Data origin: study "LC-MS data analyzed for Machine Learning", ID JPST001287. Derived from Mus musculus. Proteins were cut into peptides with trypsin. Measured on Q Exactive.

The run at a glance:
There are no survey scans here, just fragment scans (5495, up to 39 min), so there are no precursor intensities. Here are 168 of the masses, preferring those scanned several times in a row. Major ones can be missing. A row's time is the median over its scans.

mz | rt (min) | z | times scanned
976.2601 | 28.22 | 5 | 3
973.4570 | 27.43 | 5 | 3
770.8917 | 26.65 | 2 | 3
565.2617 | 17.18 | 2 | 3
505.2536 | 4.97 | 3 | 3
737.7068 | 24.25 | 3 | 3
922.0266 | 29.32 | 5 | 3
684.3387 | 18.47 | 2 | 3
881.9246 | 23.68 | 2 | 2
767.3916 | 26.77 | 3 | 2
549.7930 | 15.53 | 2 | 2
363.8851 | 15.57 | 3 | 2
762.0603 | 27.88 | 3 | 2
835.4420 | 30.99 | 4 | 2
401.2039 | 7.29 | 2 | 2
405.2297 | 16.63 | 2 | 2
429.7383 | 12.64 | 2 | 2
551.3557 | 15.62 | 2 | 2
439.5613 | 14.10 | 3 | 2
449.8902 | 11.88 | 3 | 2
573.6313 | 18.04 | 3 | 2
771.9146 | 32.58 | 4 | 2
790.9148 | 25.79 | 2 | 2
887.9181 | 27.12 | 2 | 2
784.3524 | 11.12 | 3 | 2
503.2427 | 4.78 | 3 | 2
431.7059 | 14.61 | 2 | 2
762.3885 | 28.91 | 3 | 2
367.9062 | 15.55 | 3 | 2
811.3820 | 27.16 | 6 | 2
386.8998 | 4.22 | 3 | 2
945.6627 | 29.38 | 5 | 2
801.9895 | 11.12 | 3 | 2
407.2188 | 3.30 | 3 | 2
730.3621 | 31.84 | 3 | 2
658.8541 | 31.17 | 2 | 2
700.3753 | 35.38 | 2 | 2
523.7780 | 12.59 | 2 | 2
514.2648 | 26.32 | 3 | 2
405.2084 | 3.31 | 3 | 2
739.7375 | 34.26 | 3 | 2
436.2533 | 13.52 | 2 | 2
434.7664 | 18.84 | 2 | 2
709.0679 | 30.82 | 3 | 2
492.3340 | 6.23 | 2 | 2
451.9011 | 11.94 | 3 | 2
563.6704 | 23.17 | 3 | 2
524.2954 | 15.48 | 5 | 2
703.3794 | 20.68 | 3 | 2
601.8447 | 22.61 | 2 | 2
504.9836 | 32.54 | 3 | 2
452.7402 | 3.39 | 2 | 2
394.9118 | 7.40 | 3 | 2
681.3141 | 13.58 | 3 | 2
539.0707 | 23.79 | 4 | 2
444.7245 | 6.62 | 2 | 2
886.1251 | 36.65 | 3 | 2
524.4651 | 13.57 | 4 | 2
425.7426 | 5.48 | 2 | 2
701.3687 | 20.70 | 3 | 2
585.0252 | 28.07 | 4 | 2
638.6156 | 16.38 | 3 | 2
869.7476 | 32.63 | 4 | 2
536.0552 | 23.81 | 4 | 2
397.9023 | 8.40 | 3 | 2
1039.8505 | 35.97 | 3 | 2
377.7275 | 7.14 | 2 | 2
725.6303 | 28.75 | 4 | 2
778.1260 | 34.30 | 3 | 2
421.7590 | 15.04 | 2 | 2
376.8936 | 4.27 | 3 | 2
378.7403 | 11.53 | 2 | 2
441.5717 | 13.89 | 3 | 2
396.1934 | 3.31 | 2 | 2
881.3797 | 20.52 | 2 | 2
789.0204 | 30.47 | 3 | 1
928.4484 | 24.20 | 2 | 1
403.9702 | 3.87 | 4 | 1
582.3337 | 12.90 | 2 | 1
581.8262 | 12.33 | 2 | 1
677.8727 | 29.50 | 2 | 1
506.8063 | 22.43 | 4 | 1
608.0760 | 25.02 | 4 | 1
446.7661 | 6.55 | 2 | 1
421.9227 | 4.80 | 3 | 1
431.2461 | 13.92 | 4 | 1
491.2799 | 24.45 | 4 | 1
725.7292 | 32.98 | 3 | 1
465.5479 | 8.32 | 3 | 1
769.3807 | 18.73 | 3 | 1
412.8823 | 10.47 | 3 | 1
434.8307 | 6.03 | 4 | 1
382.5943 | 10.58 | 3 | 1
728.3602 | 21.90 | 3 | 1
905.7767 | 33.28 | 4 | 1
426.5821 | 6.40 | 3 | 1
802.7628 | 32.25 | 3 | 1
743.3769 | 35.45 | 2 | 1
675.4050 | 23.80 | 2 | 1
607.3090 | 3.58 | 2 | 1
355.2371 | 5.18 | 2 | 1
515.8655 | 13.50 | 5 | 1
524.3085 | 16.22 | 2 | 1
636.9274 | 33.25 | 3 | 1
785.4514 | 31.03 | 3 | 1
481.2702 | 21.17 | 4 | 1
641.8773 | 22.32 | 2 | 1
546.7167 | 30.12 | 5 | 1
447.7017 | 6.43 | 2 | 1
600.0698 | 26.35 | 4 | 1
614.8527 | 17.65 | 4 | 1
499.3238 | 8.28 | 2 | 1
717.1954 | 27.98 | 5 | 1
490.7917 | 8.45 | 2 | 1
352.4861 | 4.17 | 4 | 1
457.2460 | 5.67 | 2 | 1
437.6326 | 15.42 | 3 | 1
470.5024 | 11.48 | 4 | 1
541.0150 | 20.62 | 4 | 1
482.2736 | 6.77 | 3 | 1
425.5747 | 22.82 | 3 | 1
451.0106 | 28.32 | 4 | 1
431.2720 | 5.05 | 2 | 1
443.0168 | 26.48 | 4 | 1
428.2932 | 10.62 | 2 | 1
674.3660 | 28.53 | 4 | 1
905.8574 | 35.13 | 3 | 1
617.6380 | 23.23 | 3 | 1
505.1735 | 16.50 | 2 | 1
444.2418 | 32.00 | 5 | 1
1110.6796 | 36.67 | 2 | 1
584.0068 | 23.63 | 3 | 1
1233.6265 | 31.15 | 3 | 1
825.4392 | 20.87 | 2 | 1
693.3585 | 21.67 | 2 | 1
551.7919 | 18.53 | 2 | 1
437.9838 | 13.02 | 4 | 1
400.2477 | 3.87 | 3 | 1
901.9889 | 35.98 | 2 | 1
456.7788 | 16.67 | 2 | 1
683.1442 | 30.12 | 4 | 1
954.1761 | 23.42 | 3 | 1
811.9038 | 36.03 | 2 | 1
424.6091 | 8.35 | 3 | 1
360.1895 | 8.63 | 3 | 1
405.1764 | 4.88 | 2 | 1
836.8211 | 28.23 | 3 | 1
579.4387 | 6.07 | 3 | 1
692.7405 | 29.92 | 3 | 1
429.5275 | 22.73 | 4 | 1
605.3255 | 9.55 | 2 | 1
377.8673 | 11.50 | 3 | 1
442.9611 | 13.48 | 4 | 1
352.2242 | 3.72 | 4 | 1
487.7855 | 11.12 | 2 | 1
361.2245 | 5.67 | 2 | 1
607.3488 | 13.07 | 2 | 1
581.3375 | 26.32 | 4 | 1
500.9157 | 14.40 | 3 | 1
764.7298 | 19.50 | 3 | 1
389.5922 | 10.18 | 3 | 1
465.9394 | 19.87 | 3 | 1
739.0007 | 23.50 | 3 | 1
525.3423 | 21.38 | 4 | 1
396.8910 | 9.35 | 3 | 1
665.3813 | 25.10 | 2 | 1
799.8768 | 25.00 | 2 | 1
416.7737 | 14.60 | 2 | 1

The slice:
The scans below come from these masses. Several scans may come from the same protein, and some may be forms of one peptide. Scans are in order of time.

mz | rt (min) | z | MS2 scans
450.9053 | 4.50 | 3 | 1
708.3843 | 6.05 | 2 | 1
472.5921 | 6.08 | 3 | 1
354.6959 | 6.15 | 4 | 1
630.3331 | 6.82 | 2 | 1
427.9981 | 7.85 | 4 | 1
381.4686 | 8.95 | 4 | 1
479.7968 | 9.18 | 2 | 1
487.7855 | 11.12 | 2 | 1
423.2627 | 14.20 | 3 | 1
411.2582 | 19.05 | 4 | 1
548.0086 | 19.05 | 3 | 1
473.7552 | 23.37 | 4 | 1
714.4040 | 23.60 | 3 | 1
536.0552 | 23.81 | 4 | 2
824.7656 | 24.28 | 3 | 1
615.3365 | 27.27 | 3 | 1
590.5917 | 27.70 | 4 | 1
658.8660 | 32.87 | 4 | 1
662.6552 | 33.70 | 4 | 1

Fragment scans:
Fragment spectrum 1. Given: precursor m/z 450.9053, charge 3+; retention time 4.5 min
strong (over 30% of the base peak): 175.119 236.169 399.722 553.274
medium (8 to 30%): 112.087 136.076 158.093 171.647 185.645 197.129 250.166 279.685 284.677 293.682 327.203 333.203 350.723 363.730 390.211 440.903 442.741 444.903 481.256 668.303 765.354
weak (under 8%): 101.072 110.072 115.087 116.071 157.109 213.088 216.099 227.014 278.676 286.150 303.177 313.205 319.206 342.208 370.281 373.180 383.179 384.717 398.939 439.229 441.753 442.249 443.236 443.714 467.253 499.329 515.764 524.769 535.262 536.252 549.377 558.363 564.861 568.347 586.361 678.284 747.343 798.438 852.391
Peptide candidates:
  GK[+28.0313]K[+28.0313]ESPDYSQR - highly likely
Identified fragments: 175.119 y1+ | 303.177 y2+ | 390.211 y3+ | 553.274 y4+ | 668.303 y5+ | 765.354 y6+ | 383.179 y6++ | 852.391 y7+ | 370.281 b3+ | 185.645 b3++ | 499.329 b4+ | 250.166 b4++ | 586.361 b5+ | 293.682 b5++ | 342.208 b6++ | 798.438 b7+ | 399.722 b7++ | 481.256 b8++ | 524.769 b9++ | 157.109 y1-H2O+ | 158.093 y1-NH3+ | 286.150 y2-NH3+ | 373.180 y3-NH3+ | 535.262 y4-H2O+ | 536.252 y4-NH3+ | 747.343 y6-H2O+ | 197.129 b2-NH3+ | 568.347 b5-H2O+ | 284.677 b5-H2O++ | 333.203 b6-H2O++ | 515.764 b9-H2O++ | 558.363 a5+ | 444.903 parent-H2O+++ | 213.088 int. PD | 216.099 int. SQ | 101.072 Q immonium | 112.087 R-NH3 immonium | 136.076 Y immonium

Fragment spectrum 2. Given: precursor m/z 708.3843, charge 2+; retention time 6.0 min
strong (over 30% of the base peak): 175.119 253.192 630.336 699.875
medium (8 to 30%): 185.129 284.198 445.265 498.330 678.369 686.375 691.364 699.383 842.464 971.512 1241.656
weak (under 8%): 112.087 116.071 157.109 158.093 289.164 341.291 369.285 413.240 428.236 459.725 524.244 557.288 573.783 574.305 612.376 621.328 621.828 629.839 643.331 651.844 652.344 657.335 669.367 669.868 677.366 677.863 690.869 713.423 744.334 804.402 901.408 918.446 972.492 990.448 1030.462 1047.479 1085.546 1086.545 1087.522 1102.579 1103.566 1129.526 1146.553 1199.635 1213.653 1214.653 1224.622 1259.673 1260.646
Peptide candidates:
  IK[+28.0313]VENTEENRR - highly likely
Identified fragments: 175.119 y1+ | 445.265 y3+ | 574.305 y4+ | 804.402 y6+ | 918.446 y7+ | 459.725 y7++ | 1047.479 y8+ | 524.244 y8++ | 1146.553 y9+ | 573.783 y9++ | 651.844 y10++ | 369.285 b3+ | 498.330 b4+ | 612.376 b5+ | 713.423 b6+ | 842.464 b7+ | 971.512 b8+ | 1085.546 b9+ | 1241.656 b10+ | 621.328 b10++ | 157.109 y1-H2O+ | 158.093 y1-NH3+ | 428.236 y3-NH3+ | 557.288 y4-NH3+ | 901.408 y7-NH3+ | 1030.462 y8-NH3+ | 1129.526 y9-NH3+ | 643.331 y10-NH3++ | 253.192 b2-NH3+ | 1224.622 b10-NH3+ | 341.291 a3+ | 1213.653 a10+ | 699.383 parent-H2O++ | 699.875 parent-NH3++ | 112.087 R-NH3 immonium | 621.828 b10++ 13C | 652.344 y10++ 13C | 1214.653 a10+ 13C

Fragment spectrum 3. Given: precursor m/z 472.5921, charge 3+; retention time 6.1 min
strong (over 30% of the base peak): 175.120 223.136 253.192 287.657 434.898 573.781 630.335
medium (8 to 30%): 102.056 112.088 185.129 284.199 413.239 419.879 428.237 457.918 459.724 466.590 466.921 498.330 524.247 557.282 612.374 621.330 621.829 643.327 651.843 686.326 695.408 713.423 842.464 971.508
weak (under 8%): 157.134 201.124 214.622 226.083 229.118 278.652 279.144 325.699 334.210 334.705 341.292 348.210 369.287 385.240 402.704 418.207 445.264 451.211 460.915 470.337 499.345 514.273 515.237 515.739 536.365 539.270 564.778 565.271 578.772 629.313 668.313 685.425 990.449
The same neutral mass as scan 2, in a different charge state and at about the same time. Shared peaks include scan 2's b8+, b10++, y1+, y3+, y7++, y8++, y9++ and y10++.
Peptide candidates:
  IK[+28.0313]VENTEENRR - highly likely
Identified fragments: 175.120 y1+ | 445.264 y3+ | 223.136 y3++ | 287.657 y4++ | 402.704 y6++ | 459.724 y7++ | 524.247 y8++ | 573.781 y9++ | 651.843 y10++ | 434.898 y10+++ | 369.287 b3+ | 498.330 b4+ | 612.374 b5+ | 713.423 b6+ | 842.464 b7+ | 971.508 b8+ | 621.330 b10++ | 428.237 y3-NH3+ | 214.622 y3-NH3++ | 557.282 y4-NH3+ | 278.652 y4-H2O++ | 279.144 y4-NH3++ | 686.326 y5-NH3+ | 451.211 y7-NH3++ | 515.237 y8-H2O++ | 564.778 y9-H2O++ | 565.271 y9-NH3++ | 643.327 y10-NH3++ | 253.192 b2-NH3+ | 695.408 b6-H2O+ | 348.210 b6-H2O++ | 341.292 a3+ | 470.337 a4+ | 685.425 a6+ | 466.590 parent-H2O+++ | 466.921 parent-NH3+++ | 201.124 int. VE-CO | 229.118 int. VE | 102.056 E immonium | 112.088 R-NH3 immonium | 515.739 y8-H2O++ 13C | 621.829 b10++ 13C

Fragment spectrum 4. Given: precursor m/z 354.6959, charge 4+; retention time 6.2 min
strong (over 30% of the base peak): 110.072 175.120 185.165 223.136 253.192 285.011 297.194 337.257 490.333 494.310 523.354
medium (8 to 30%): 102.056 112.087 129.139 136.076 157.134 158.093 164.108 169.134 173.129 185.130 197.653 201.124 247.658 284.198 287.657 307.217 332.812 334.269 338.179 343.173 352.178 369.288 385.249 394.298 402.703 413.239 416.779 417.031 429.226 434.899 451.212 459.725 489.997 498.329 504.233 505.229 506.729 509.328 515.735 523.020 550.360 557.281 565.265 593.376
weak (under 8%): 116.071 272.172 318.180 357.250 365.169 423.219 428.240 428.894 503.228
The same neutral mass as scan 3, in a different charge state and at about the same time. The peaks in common include that scan's b3+, b4+, y1+, y3++, y4++, y6++, y7++ and y10+++.
Peptide candidates:
  IK[+28.0313]VENTEENRR - highly likely
Identified fragments: 175.120 y1+ | 223.136 y3++ | 287.657 y4++ | 352.178 y5++ | 402.703 y6++ | 459.725 y7++ | 434.899 y10+++ | 369.288 b3+ | 498.329 b4+ | 158.093 y1-NH3+ | 428.240 y3-NH3+ | 557.281 y4-NH3+ | 343.173 y5-H2O++ | 451.212 y7-NH3++ | 515.735 y8-NH3++ | 565.265 y9-NH3++ | 253.192 b2-NH3+ | 385.249 int. K[+28.0313]VE | 102.056 E immonium | 112.087 R-NH3 immonium

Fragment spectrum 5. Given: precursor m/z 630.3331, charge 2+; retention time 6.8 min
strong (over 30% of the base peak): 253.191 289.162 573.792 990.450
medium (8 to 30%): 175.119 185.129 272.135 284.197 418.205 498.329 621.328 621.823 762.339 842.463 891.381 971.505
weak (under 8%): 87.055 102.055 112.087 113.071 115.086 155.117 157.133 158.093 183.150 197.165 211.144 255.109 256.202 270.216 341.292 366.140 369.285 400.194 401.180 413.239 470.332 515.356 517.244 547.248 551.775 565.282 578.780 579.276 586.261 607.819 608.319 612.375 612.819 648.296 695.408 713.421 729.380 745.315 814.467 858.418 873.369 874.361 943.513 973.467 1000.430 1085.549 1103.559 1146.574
Compared with scan 2, this peptide measures about 156.10 Da lighter. Shared peaks include scan 2's b3+, b4+, b5+, b6+, b7+, b8+, b9+ and y1+. Shifted by that mass: that scan's y3+ to 289.162 (y2+ here), y4+ to 418.205 (y3+ here), y6+ to 648.296 (y5+ here), y7+ to 762.339 (y6+ here), y8+ to 891.381 (y7+ here).
Peptide candidates:
  IK[+28.0313]VENTEENR - highly likely
Identified fragments: 175.119 y1+ | 289.162 y2+ | 418.205 y3+ | 547.248 y4+ | 648.296 y5+ | 762.339 y6+ | 891.381 y7+ | 990.450 y8+ | 1146.574 y9+ | 573.792 y9++ | 270.216 b2+ | 369.285 b3+ | 498.329 b4+ | 612.375 b5+ | 713.421 b6+ | 842.463 b7+ | 971.505 b8+ | 1085.549 b9+ | 158.093 y1-NH3+ | 272.135 y2-NH3+ | 400.194 y3-H2O+ | 401.180 y3-NH3+ | 745.315 y6-NH3+ | 873.369 y7-H2O+ | 874.361 y7-NH3+ | 565.282 y9-NH3++ | 253.191 b2-NH3+ | 695.408 b6-H2O+ | 341.292 a3+ | 470.332 a4+ | 814.467 a7+ | 943.513 a8+ | 621.328 parent-H2O++ | 621.823 parent-NH3++ | 256.202 int. K[+28.0313]V | 87.055 N immonium | 102.055 E immonium | 112.087 R-NH3 immonium

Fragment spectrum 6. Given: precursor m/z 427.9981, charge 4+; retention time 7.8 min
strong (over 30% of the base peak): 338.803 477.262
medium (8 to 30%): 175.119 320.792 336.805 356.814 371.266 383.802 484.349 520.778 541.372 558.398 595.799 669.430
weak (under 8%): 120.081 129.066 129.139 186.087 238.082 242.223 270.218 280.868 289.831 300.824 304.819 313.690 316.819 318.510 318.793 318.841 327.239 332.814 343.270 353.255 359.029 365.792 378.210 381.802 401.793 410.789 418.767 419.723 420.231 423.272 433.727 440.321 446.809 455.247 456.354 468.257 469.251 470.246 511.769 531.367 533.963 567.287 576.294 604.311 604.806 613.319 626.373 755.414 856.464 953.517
Peptide candidates:
  K[+28.0313]ITIGQSPTEK[+28.0313]GHTR - highly likely
Identified fragments: 175.119 y1+ | 470.246 y4+ | 626.373 y5+ | 313.690 y5++ | 755.414 y6+ | 378.210 y6++ | 856.464 y7+ | 953.517 y8+ | 477.262 y8++ | 318.510 y8+++ | 520.778 y9++ | 613.319 y11++ | 270.218 b2+ | 371.266 b3+ | 484.349 b4+ | 541.372 b5+ | 669.430 b6+ | 468.257 y8-H2O++ | 511.769 y9-H2O++ | 576.294 y10-NH3++ | 604.311 y11-H2O++ | 604.806 y11-NH3++ | 353.255 b3-H2O+ | 129.139 a1+ | 242.223 a2+ | 343.270 a3+ | 456.354 a4+ | 186.087 int. GQ

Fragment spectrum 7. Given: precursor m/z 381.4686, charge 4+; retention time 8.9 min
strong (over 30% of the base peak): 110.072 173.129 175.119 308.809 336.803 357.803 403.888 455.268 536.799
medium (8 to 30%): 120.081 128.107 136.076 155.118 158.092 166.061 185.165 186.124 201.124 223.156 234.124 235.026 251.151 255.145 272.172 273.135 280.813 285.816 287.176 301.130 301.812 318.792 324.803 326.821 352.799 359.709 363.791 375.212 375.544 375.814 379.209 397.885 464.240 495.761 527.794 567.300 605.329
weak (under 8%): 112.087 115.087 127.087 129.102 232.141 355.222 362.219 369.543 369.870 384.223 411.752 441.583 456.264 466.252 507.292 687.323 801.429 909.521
Peptide candidates:
  TVIHYSVK[+28.0313]TGHPR - highly likely
Identified fragments: 175.119 y1+ | 272.172 y2+ | 466.252 y4+ | 567.300 y5+ | 362.219 y6++ | 411.752 y7++ | 909.521 y8+ | 455.268 y8++ | 536.799 y9++ | 605.329 y10++ | 403.888 y10+++ | 441.583 y11+++ | 201.124 b2+ | 158.092 y1-NH3+ | 255.145 y2-NH3+ | 527.794 y9-H2O++ | 173.129 a2+ | 223.156 int. IH-CO | 251.151 int. IH | 273.135 int. HY-CO | 301.130 int. HY | 110.072 H immonium | 112.087 R-NH3 immonium | 136.076 Y immonium

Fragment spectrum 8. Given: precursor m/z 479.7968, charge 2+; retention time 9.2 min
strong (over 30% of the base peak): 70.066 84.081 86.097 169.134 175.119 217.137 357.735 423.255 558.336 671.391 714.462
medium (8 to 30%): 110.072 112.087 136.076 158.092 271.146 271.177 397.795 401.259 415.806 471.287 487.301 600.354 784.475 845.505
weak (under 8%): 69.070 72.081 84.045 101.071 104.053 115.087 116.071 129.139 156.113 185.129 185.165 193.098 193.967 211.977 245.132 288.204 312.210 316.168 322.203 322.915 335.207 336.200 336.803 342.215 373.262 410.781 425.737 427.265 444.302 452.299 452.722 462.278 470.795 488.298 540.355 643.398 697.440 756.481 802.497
Peptide candidates:
  IMK[+28.0313]AQALR - highly likely
Identified fragments: 175.119 y1+ | 288.204 y2+ | 487.301 y4+ | 558.336 y5+ | 714.462 y6+ | 357.735 y6++ | 845.505 y7+ | 423.255 y7++ | 245.132 b2+ | 401.259 b3+ | 600.354 b5+ | 671.391 b6+ | 336.200 b6++ | 784.475 b7+ | 158.092 y1-NH3+ | 271.177 y2-NH3+ | 342.215 y3-NH3+ | 697.440 y6-NH3+ | 217.137 a2+ | 373.262 a3+ | 643.398 a6+ | 756.481 a7+ | 470.795 parent-H2O++ | 471.287 parent-NH3++ | 185.129 int. AL | 427.265 int. K[+28.0313]AQA | 84.045 Q-NH3 immonium | 86.097 L/I immonium | 101.071 Q immonium | 104.053 M immonium | 112.087 R-NH3 immonium

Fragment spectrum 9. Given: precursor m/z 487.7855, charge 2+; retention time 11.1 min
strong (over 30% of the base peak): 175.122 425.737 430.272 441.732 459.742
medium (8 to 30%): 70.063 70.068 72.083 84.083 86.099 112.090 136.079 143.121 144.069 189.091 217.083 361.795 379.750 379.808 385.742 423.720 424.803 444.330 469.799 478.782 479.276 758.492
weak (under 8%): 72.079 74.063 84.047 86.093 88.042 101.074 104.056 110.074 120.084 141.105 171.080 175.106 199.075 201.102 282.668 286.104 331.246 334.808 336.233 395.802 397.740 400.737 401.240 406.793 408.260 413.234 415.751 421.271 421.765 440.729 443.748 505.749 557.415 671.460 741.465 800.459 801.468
Peptide candidates:
  DTSNLLK[+28.0313]R - highly likely
Identified fragments: 175.122 y1+ | 331.246 y2+ | 444.330 y3+ | 557.415 y4+ | 671.460 y5+ | 336.233 y5++ | 758.492 y6+ | 379.750 y6++ | 430.272 y7++ | 217.083 b2+ | 800.459 b7+ | 741.465 y6-NH3+ | 421.271 y7-H2O++ | 421.765 y7-NH3++ | 199.075 b2-H2O+ | 286.104 b3-H2O+ | 189.091 a2+ | 478.782 parent-H2O++ | 479.276 parent-NH3++ | 86.099 L/I immonium

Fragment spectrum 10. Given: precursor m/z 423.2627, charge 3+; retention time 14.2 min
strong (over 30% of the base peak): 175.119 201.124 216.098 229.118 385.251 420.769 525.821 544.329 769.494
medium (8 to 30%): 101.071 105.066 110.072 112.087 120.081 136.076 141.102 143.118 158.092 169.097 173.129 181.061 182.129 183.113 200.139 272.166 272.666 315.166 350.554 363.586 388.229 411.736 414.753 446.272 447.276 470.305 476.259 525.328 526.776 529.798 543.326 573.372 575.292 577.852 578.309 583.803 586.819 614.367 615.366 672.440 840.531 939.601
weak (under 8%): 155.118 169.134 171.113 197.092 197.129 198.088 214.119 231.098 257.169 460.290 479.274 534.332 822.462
Peptide candidates:
  LSQVAPVLK[+28.0313]ER - highly likely
Identified fragments: 175.119 y1+ | 460.290 y3+ | 573.372 y4+ | 672.440 y5+ | 769.494 y6+ | 385.251 y6++ | 840.531 y7+ | 420.769 y7++ | 939.601 y8+ | 470.305 y8++ | 534.332 y9++ | 577.852 y10++ | 201.124 b2+ | 158.092 y1-NH3+ | 525.328 y9-H2O++ | 525.821 y9-NH3++ | 183.113 b2-H2O+ | 173.129 a2+ | 141.102 int. AP-CO | 143.118 int. VA-CO | 169.097 int. AP | 169.134 int. PV-CO | 171.113 int. VA | 197.129 int. PV | 198.088 int. SQ-H2O | 216.098 int. SQ | 315.166 int. SQV | 101.071 Q immonium | 112.087 R-NH3 immonium

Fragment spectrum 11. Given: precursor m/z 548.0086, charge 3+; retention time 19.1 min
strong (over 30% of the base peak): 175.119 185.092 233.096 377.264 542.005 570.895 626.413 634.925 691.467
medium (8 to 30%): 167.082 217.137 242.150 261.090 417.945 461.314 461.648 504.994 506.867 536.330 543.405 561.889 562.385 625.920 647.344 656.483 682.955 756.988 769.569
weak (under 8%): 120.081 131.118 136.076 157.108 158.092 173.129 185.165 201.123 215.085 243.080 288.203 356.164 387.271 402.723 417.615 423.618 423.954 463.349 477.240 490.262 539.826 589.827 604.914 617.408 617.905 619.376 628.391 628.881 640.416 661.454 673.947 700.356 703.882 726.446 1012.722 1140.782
Peptide candidates:
  EMLQQSK[+28.0313]ILK[+28.0313]VIR - highly likely
Identified fragments: 175.119 y1+ | 288.203 y2+ | 387.271 y3+ | 656.483 y5+ | 769.569 y6+ | 463.349 y7++ | 1012.722 y8+ | 506.867 y8++ | 1140.782 y9+ | 570.895 y9++ | 634.925 y10++ | 423.618 y10+++ | 691.467 y11++ | 461.314 y11+++ | 756.988 y12++ | 504.994 y12+++ | 261.090 b2+ | 157.108 y1-H2O+ | 158.092 y1-NH3+ | 561.889 y9-H2O++ | 562.385 y9-NH3++ | 625.920 y10-H2O++ | 626.413 y10-NH3++ | 682.955 y11-NH3++ | 243.080 b2-H2O+ | 356.164 b3-H2O+ | 619.376 b10-H2O++ | 233.096 a2+ | 542.005 parent-H2O+++ | 242.150 int. LQ | 423.954 y10+++ 13C | 461.648 y11+++ 13C

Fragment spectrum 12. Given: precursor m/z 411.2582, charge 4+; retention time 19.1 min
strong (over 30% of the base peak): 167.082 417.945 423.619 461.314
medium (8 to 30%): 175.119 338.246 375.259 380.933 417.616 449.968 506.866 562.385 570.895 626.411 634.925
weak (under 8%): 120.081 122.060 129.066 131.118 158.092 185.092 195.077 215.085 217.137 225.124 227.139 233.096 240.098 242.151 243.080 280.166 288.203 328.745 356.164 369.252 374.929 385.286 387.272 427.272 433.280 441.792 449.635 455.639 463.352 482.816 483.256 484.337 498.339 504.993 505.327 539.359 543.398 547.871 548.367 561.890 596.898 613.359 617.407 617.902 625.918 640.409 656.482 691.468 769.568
Same neutral mass as scan 11, at another charge and at about the same time. Shared peaks include scan 11's y7++, y8++, y9++, y10++, y10+++, y11++, y11+++ and y12+++.
Peptide candidates:
  EMLQQSK[+28.0313]ILK[+28.0313]VIR - highly likely
Identified fragments: 175.119 y1+ | 288.203 y2+ | 387.272 y3+ | 543.398 y4+ | 656.482 y5+ | 328.745 y5++ | 769.568 y6+ | 385.286 y6++ | 463.352 y7++ | 506.866 y8++ | 338.246 y8+++ | 570.895 y9++ | 380.933 y9+++ | 634.925 y10++ | 423.619 y10+++ | 691.468 y11++ | 461.314 y11+++ | 504.993 y12+++ | 158.092 y1-NH3+ | 561.890 y9-H2O++ | 562.385 y9-NH3++ | 625.918 y10-H2O++ | 626.411 y10-NH3++ | 243.080 b2-H2O+ | 356.164 b3-H2O+ | 233.096 a2+ | 242.151 int. LQ | 505.327 y12+++ 13C

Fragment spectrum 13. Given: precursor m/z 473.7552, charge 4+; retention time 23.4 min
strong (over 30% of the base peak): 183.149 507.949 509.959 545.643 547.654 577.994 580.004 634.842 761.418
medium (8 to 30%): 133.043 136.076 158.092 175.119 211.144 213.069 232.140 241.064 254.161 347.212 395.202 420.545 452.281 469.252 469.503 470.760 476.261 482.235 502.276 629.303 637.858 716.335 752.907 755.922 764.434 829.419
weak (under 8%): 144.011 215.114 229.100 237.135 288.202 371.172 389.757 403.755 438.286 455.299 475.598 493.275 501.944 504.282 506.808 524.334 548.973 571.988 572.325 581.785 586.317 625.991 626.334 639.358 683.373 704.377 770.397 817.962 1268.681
Peptide candidates:
  C[+57.0215]PLPRPWK[+28.0313]LSFSYGR - highly likely
Identified fragments: 175.119 y1+ | 232.140 y2+ | 395.202 y3+ | 482.235 y4+ | 629.303 y5+ | 716.335 y6+ | 829.419 y7+ | 493.275 y8++ | 586.317 y9++ | 1268.681 y10+ | 634.842 y10++ | 475.598 y11+++ | 761.418 y12++ | 507.949 y12+++ | 817.962 y13++ | 545.643 y13+++ | 577.994 y14+++ | 371.172 b3+ | 158.092 y1-NH3+ | 215.114 y2-NH3+ | 626.334 y10-NH3++ | 704.377 y11-NH3++ | 752.907 y12-NH3++ | 133.043 a1+ | 469.252 parent-H2O++++ | 469.503 parent-NH3++++ | 183.149 int. PL-CO | 211.144 int. PL | 254.161 int. PR | 136.076 Y immonium

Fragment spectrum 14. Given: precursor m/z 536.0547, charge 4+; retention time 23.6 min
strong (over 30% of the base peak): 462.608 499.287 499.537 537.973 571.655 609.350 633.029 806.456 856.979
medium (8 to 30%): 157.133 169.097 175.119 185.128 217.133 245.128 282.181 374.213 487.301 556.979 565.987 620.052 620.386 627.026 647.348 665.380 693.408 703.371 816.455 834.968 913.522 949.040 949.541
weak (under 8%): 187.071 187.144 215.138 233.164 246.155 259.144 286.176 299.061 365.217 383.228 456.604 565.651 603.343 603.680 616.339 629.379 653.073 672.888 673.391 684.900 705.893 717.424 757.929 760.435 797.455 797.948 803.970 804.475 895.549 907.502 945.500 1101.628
Peptide candidates:
  FPALTPEQK[+28.0313]K[+28.0313]ELSEIAQR - highly likely
Identified fragments: 175.119 y1+ | 374.213 y3+ | 487.301 y4+ | 616.339 y5+ | 703.371 y6+ | 816.455 y7+ | 945.500 y8+ | 1101.628 y9+ | 629.379 y10++ | 693.408 y11++ | 462.608 y11+++ | 757.929 y12++ | 806.456 y13++ | 537.973 y13+++ | 856.979 y14++ | 571.655 y14+++ | 913.522 y15++ | 609.350 y15+++ | 949.040 y16++ | 633.029 y16+++ | 665.380 y17+++ | 499.287 y17++++ | 245.128 b2+ | 684.900 y11-NH3++ | 797.455 y13-H2O++ | 797.948 y13-NH3++ | 217.133 a2+ | 157.133 int. AL-CO | 169.097 int. PA | 185.128 int. AL | 187.144 int. LT-CO | 215.138 int. LT | 282.181 int. PAL | 286.176 int. K[+28.0313]E | 383.228 int. PALT | 499.537 y17++++ 13C | 949.541 y16++ 13C

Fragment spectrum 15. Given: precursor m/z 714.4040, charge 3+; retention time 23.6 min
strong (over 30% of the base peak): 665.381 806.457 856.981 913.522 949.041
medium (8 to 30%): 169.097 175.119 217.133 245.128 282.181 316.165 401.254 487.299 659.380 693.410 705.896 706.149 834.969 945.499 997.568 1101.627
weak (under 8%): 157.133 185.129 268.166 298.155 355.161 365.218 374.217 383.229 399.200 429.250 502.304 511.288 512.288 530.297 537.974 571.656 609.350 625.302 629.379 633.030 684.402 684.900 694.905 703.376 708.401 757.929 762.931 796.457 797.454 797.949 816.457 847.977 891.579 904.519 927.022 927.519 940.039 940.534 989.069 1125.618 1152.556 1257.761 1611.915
Same neutral mass as scan 14, at another charge and at about the same time. Recurring here: scan 14's y12++, y13++, y14++, y15++, y15+++, y16++, y16+++ and y17+++.
Peptide candidates:
  FPALTPEQK[+28.0313]K[+28.0313]ELSEIAQR - highly likely
Identified fragments: 175.119 y1+ | 374.217 y3+ | 487.299 y4+ | 703.376 y6+ | 816.457 y7+ | 945.499 y8+ | 1101.627 y9+ | 1257.761 y10+ | 629.379 y10++ | 693.410 y11++ | 757.929 y12++ | 1611.915 y13+ | 806.457 y13++ | 856.981 y14++ | 913.522 y15++ | 609.350 y15+++ | 949.041 y16++ | 633.030 y16+++ | 997.568 y17++ | 665.381 y17+++ | 245.128 b2+ | 316.165 b3+ | 429.250 b4+ | 530.297 b5+ | 684.402 y11-H2O++ | 684.900 y11-NH3++ | 797.454 y13-H2O++ | 797.949 y13-NH3++ | 847.977 y14-H2O++ | 904.519 y15-H2O++ | 940.039 y16-H2O++ | 940.534 y16-NH3++ | 298.155 b3-H2O+ | 512.288 b5-H2O+ | 217.133 a2+ | 401.254 a4+ | 502.304 a5+ | 708.401 parent-H2O+++ | 157.133 int. AL-CO | 169.097 int. PA | 185.129 int. AL | 282.181 int. PAL | 355.161 int. PEQ | 383.229 int. PALT | 511.288 int. PEQK[+28.0313] | 796.457 int. PEQK[+28.0313]K[+28.0313]E

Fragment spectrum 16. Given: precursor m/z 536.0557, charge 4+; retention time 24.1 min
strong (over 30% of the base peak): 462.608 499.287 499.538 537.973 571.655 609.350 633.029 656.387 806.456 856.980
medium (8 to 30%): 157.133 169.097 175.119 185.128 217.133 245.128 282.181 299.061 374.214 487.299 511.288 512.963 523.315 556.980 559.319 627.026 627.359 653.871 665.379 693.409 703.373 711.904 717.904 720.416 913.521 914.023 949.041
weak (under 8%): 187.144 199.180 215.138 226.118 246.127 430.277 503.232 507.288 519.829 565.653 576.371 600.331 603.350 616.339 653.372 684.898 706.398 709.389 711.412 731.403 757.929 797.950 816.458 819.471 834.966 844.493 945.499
Same neutral mass as scan 15, at another charge and at about the same time. The peaks in common include that scan's y12++, y13++, y14++, y15++, y15+++, y16++, y16+++ and y17+++.
Peptide candidates:
  FPALTPEQK[+28.0313]K[+28.0313]ELSEIAQR - highly likely
Identified fragments: 175.119 y1+ | 374.214 y3+ | 487.299 y4+ | 616.339 y5+ | 703.373 y6+ | 816.458 y7+ | 945.499 y8+ | 693.409 y11++ | 462.608 y11+++ | 757.929 y12++ | 806.456 y13++ | 537.973 y13+++ | 856.980 y14++ | 571.655 y14+++ | 913.521 y15++ | 609.350 y15+++ | 949.041 y16++ | 633.029 y16+++ | 665.379 y17+++ | 499.287 y17++++ | 245.128 b2+ | 684.898 y11-NH3++ | 797.950 y13-NH3++ | 711.412 b12-NH3++ | 217.133 a2+ | 157.133 int. AL-CO | 169.097 int. PA | 185.128 int. AL | 187.144 int. LT-CO | 215.138 int. LT | 282.181 int. PAL | 511.288 int. PEQK[+28.0313] | 499.538 y17++++ 13C | 914.023 y15++ 13C

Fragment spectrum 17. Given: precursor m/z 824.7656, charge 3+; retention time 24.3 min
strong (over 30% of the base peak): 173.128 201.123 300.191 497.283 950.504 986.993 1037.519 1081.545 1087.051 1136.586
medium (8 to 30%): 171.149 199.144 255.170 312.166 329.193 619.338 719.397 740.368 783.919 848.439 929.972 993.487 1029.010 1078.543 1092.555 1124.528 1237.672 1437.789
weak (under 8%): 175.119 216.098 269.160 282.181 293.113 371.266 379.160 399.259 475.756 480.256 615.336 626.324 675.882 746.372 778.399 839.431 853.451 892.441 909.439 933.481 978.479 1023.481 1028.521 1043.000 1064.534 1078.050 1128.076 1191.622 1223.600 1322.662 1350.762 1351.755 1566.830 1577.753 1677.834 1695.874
Peptide candidates:
  SIVVTNYEESIK[+28.0313]MPINEPAPGR - highly likely
Identified fragments: 175.119 y1+ | 329.193 y3+ | 497.283 y5+ | 626.324 y6+ | 740.368 y7+ | 853.451 y8+ | 950.504 y9+ | 475.756 y9++ | 1081.545 y10+ | 1237.672 y11+ | 619.338 y11++ | 1350.762 y12+ | 675.882 y12++ | 1437.789 y13+ | 719.397 y13++ | 1566.830 y14+ | 783.919 y14++ | 1695.874 y15+ | 848.439 y15++ | 929.972 y16++ | 986.993 y17++ | 1037.519 y18++ | 1087.051 y19++ | 1136.586 y20++ | 201.123 b2+ | 300.191 b3+ | 399.259 b4+ | 312.166 y3-NH3+ | 480.256 y5-NH3+ | 933.481 y9-NH3+ | 839.431 y15-H2O++ | 978.479 y17-NH3++ | 1029.010 y18-NH3++ | 1078.050 y19-H2O++ | 1078.543 y19-NH3++ | 1128.076 y20-NH3++ | 282.181 b3-H2O+ | 1028.521 b18-NH3++ | 173.128 a2+ | 371.266 a4+ | 171.149 int. VV-CO | 199.144 int. VV | 216.098 int. TN | 293.113 int. YE | 379.160 int. TNY | 1351.755 y12+ 13C

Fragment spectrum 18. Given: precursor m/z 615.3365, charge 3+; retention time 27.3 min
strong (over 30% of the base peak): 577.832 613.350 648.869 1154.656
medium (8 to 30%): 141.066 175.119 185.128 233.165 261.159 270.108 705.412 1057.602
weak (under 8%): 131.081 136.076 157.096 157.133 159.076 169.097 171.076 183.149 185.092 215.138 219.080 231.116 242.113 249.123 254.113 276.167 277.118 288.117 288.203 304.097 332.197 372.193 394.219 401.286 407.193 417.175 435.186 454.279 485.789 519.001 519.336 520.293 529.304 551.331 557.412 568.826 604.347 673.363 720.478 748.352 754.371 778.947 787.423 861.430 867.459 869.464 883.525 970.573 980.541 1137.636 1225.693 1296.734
Peptide candidates:
  GTEFLAAPSSYYK[+28.0313]LLR - highly likely
Identified fragments: 175.119 y1+ | 288.203 y2+ | 401.286 y3+ | 557.412 y4+ | 720.478 y5+ | 970.573 y7+ | 485.789 y7++ | 1057.602 y8+ | 529.304 y8++ | 1154.656 y9+ | 577.832 y9++ | 1225.693 y10+ | 613.350 y10++ | 1296.734 y11+ | 648.869 y11++ | 705.412 y12++ | 778.947 y13++ | 159.076 b2+ | 288.117 b3+ | 435.186 b4+ | 1137.636 y9-NH3+ | 568.826 y9-H2O++ | 604.347 y10-H2O++ | 141.066 b2-H2O+ | 270.108 b3-H2O+ | 417.175 b4-H2O+ | 131.081 a2+ | 407.193 a4+ | 157.096 int. PS-CO | 157.133 int. LA-CO | 169.097 int. AP | 185.092 int. PS | 185.128 int. LA | 233.165 int. FL-CO | 249.123 int. EF-CO | 261.159 int. FL | 277.118 int. EF | 332.197 int. FLA | 754.371 int. PSSYYK[+28.0313] | 136.076 Y immonium

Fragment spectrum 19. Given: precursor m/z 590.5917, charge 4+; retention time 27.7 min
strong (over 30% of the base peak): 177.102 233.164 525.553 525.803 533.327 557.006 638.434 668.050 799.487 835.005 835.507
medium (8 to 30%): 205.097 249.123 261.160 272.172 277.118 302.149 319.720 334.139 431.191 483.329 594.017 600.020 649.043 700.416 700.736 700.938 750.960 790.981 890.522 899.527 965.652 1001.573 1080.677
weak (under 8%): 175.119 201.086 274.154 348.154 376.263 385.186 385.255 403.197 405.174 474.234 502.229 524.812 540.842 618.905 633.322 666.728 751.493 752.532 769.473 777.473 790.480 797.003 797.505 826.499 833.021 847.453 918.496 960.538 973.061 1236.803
Peptide candidates:
  FLPGFEAPTYK[+28.0313]DTLLPK[+28.0313]LPR - highly likely
Identified fragments: 175.119 y1+ | 272.172 y2+ | 385.255 y3+ | 638.434 y5+ | 319.720 y5++ | 376.263 y6++ | 965.652 y8+ | 483.329 y8++ | 1080.677 y9+ | 540.842 y9++ | 1236.803 y10+ | 618.905 y10++ | 750.960 y12++ | 799.487 y13++ | 533.327 y13+++ | 835.005 y14++ | 557.006 y14+++ | 899.527 y15++ | 600.020 y15+++ | 973.061 y16++ | 649.043 y16+++ | 1001.573 y17++ | 668.050 y17+++ | 525.553 y18++++ | 261.160 b2+ | 790.480 y13-H2O++ | 790.981 y13-NH3++ | 826.499 y14-NH3++ | 890.522 y15-H2O++ | 233.164 a2+ | 177.102 int. GF-CO | 201.086 int. EA | 205.097 int. GF | 249.123 int. FE-CO | 277.118 int. FE | 302.149 int. PGF | 334.139 int. GFE | 348.154 int. FEA | 405.174 int. GFEA | 431.191 int. PGFE | 502.229 int. PGFEA | 633.322 int. PTYK[+28.0313]D | 525.803 y18++++ 13C | 835.507 y14++ 13C

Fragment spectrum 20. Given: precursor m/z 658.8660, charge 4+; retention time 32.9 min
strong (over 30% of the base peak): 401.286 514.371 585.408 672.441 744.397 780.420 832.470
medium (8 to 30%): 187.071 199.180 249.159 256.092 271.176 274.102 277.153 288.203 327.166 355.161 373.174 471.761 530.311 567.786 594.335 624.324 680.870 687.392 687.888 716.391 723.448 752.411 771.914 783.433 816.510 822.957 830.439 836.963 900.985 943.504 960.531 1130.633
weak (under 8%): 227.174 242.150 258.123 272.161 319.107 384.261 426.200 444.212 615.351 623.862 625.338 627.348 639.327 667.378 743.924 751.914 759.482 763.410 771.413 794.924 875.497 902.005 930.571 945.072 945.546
Peptide candidates:
  ADSVAWNPHK[+28.0313]LLAAGLQC[+57.0215]SALLLR - highly likely
Identified fragments: 288.203 y2+ | 401.286 y3+ | 514.371 y4+ | 585.408 y5+ | 672.441 y6+ | 832.470 y7+ | 960.531 y8+ | 1130.633 y10+ | 945.072 y17++ | 187.071 b2+ | 274.102 b3+ | 373.174 b4+ | 444.212 b5+ | 567.786 b10++ | 624.324 b11++ | 680.870 b12++ | 716.391 b13++ | 751.914 b14++ | 780.420 b15++ | 836.963 b16++ | 900.985 b17++ | 271.176 y2-NH3+ | 384.261 y3-NH3+ | 943.504 y8-NH3+ | 471.761 y8-H2O++ | 256.092 b3-H2O+ | 355.161 b4-H2O+ | 426.200 b5-H2O+ | 771.413 b15-H2O++ | 771.914 b15-NH3++ | 199.180 int. LL-CO | 227.174 int. LL | 242.150 int. LQ | 258.123 int. AW | 272.161 int. SAL | 319.107 int. C[+57.0215]SA

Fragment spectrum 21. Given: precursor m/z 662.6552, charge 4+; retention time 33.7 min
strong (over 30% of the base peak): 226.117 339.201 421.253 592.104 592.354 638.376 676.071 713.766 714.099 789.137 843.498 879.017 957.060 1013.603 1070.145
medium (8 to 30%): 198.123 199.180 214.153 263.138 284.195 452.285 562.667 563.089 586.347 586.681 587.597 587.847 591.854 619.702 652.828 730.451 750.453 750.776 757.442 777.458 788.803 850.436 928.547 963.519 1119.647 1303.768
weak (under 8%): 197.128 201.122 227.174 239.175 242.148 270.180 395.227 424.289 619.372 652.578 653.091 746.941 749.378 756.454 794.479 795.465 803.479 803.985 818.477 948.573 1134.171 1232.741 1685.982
Peptide candidates:
  GLLPQLLGVAPEK[+28.0313]AIK[+28.0313]LTVNDFVR - highly likely
Identified fragments: 421.253 y3+ | 850.436 y7+ | 963.519 y8+ | 1119.647 y9+ | 1232.741 y10+ | 1303.768 y11+ | 730.451 y12++ | 1685.982 y14+ | 843.498 y14++ | 562.667 y14+++ | 879.017 y15++ | 586.347 y15+++ | 928.547 y16++ | 619.372 y16+++ | 957.060 y17++ | 638.376 y17+++ | 1013.603 y18++ | 676.071 y18+++ | 1070.145 y19++ | 713.766 y19+++ | 1134.171 y20++ | 756.454 y20+++ | 788.803 y21+++ | 591.854 y21++++ | 284.195 b3+ | 198.123 int. PQ-CO | 199.180 int. LL-CO | 201.122 int. TV | 214.153 int. QL-CO | 226.117 int. PQ | 227.174 int. LL | 242.148 int. QL | 270.180 int. LGV | 339.201 int. LPQ | 452.285 int. LLPQ | 586.681 y15+++ 13C | 592.104 y21++++ 13C | 592.354 y21++++ 13C2 | 619.702 y16+++ 13C | 714.099 y19+++ 13C | 789.137 y21+++ 13C

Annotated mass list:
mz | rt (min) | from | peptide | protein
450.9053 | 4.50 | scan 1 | GK[+28.0313]K[+28.0313]ESPDYSQR | Csad
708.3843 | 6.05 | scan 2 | IK[+28.0313]VENTEENRR | Aldob
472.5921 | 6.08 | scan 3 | IK[+28.0313]VENTEENRR | Aldob
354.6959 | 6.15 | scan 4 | IK[+28.0313]VENTEENRR | Aldob
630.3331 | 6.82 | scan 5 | IK[+28.0313]VENTEENR | Aldob
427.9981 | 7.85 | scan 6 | K[+28.0313]ITIGQSPTEK[+28.0313]GHTR | Mthfd1
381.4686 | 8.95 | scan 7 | TVIHYSVK[+28.0313]TGHPR | Csad
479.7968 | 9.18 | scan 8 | IMK[+28.0313]AQALR | Hsp90aa1 (or a close relative)
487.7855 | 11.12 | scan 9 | DTSNLLK[+28.0313]R | Csad
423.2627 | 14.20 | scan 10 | LSQVAPVLK[+28.0313]ER | Csad
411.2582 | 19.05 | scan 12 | EMLQQSK[+28.0313]ILK[+28.0313]VIR | Hsp90aa1 (or a close relative)
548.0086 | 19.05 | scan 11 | EMLQQSK[+28.0313]ILK[+28.0313]VIR | Hsp90aa1 (or a close relative)
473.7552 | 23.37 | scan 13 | C[+57.0215]PLPRPWK[+28.0313]LSFSYGR | Aldob
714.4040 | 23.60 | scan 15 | FPALTPEQK[+28.0313]K[+28.0313]ELSEIAQR | Aldob
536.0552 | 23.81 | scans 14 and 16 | FPALTPEQK[+28.0313]K[+28.0313]ELSEIAQR | Aldob
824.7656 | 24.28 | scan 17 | SIVVTNYEESIK[+28.0313]MPINEPAPGR | Hpd
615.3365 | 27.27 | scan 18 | GTEFLAAPSSYYK[+28.0313]LLR | Hpd
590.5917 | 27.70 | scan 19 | FLPGFEAPTYK[+28.0313]DTLLPK[+28.0313]LPR | Hpd
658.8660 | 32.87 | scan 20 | ADSVAWNPHK[+28.0313]LLAAGLQC[+57.0215]SALLLR | Csad
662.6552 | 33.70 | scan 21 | GLLPQLLGVAPEK[+28.0313]AIK[+28.0313]LTVNDFVR | Slc25a13 (or a close relative)

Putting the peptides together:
- Scans 1, 7, 9, 10 and 20: 5 peptides of Cysteine sulfinic acid decarboxylase (Csad, Q9DBE0). These scans cover residues 76-88, 296-327 and 423-444 of its 493 residues.
- Scans 2, 3, 4, 5, 13, 14, 15 and 16: 4 peptides of Fructose-bisphosphate aldolase B (Aldob, Q91Y97). These scans cover residues 5-22, 47-57 and 290-304 of its 364 residues.
- Scans 8, 11 and 12: 2 peptides of Heat shock protein HSP 90-alpha (Hsp90aa1, P07901). These scans cover residues 402-414 and 614-621 of its 733 residues. Each could also come from a close relative.
- Scans 17, 18 and 19: 3 peptides of 4-hydroxyphenylpyruvate dioxygenase (Hpd, P49429). These scans cover residues 156-175, 226-247 and 285-300 of its 393 residues.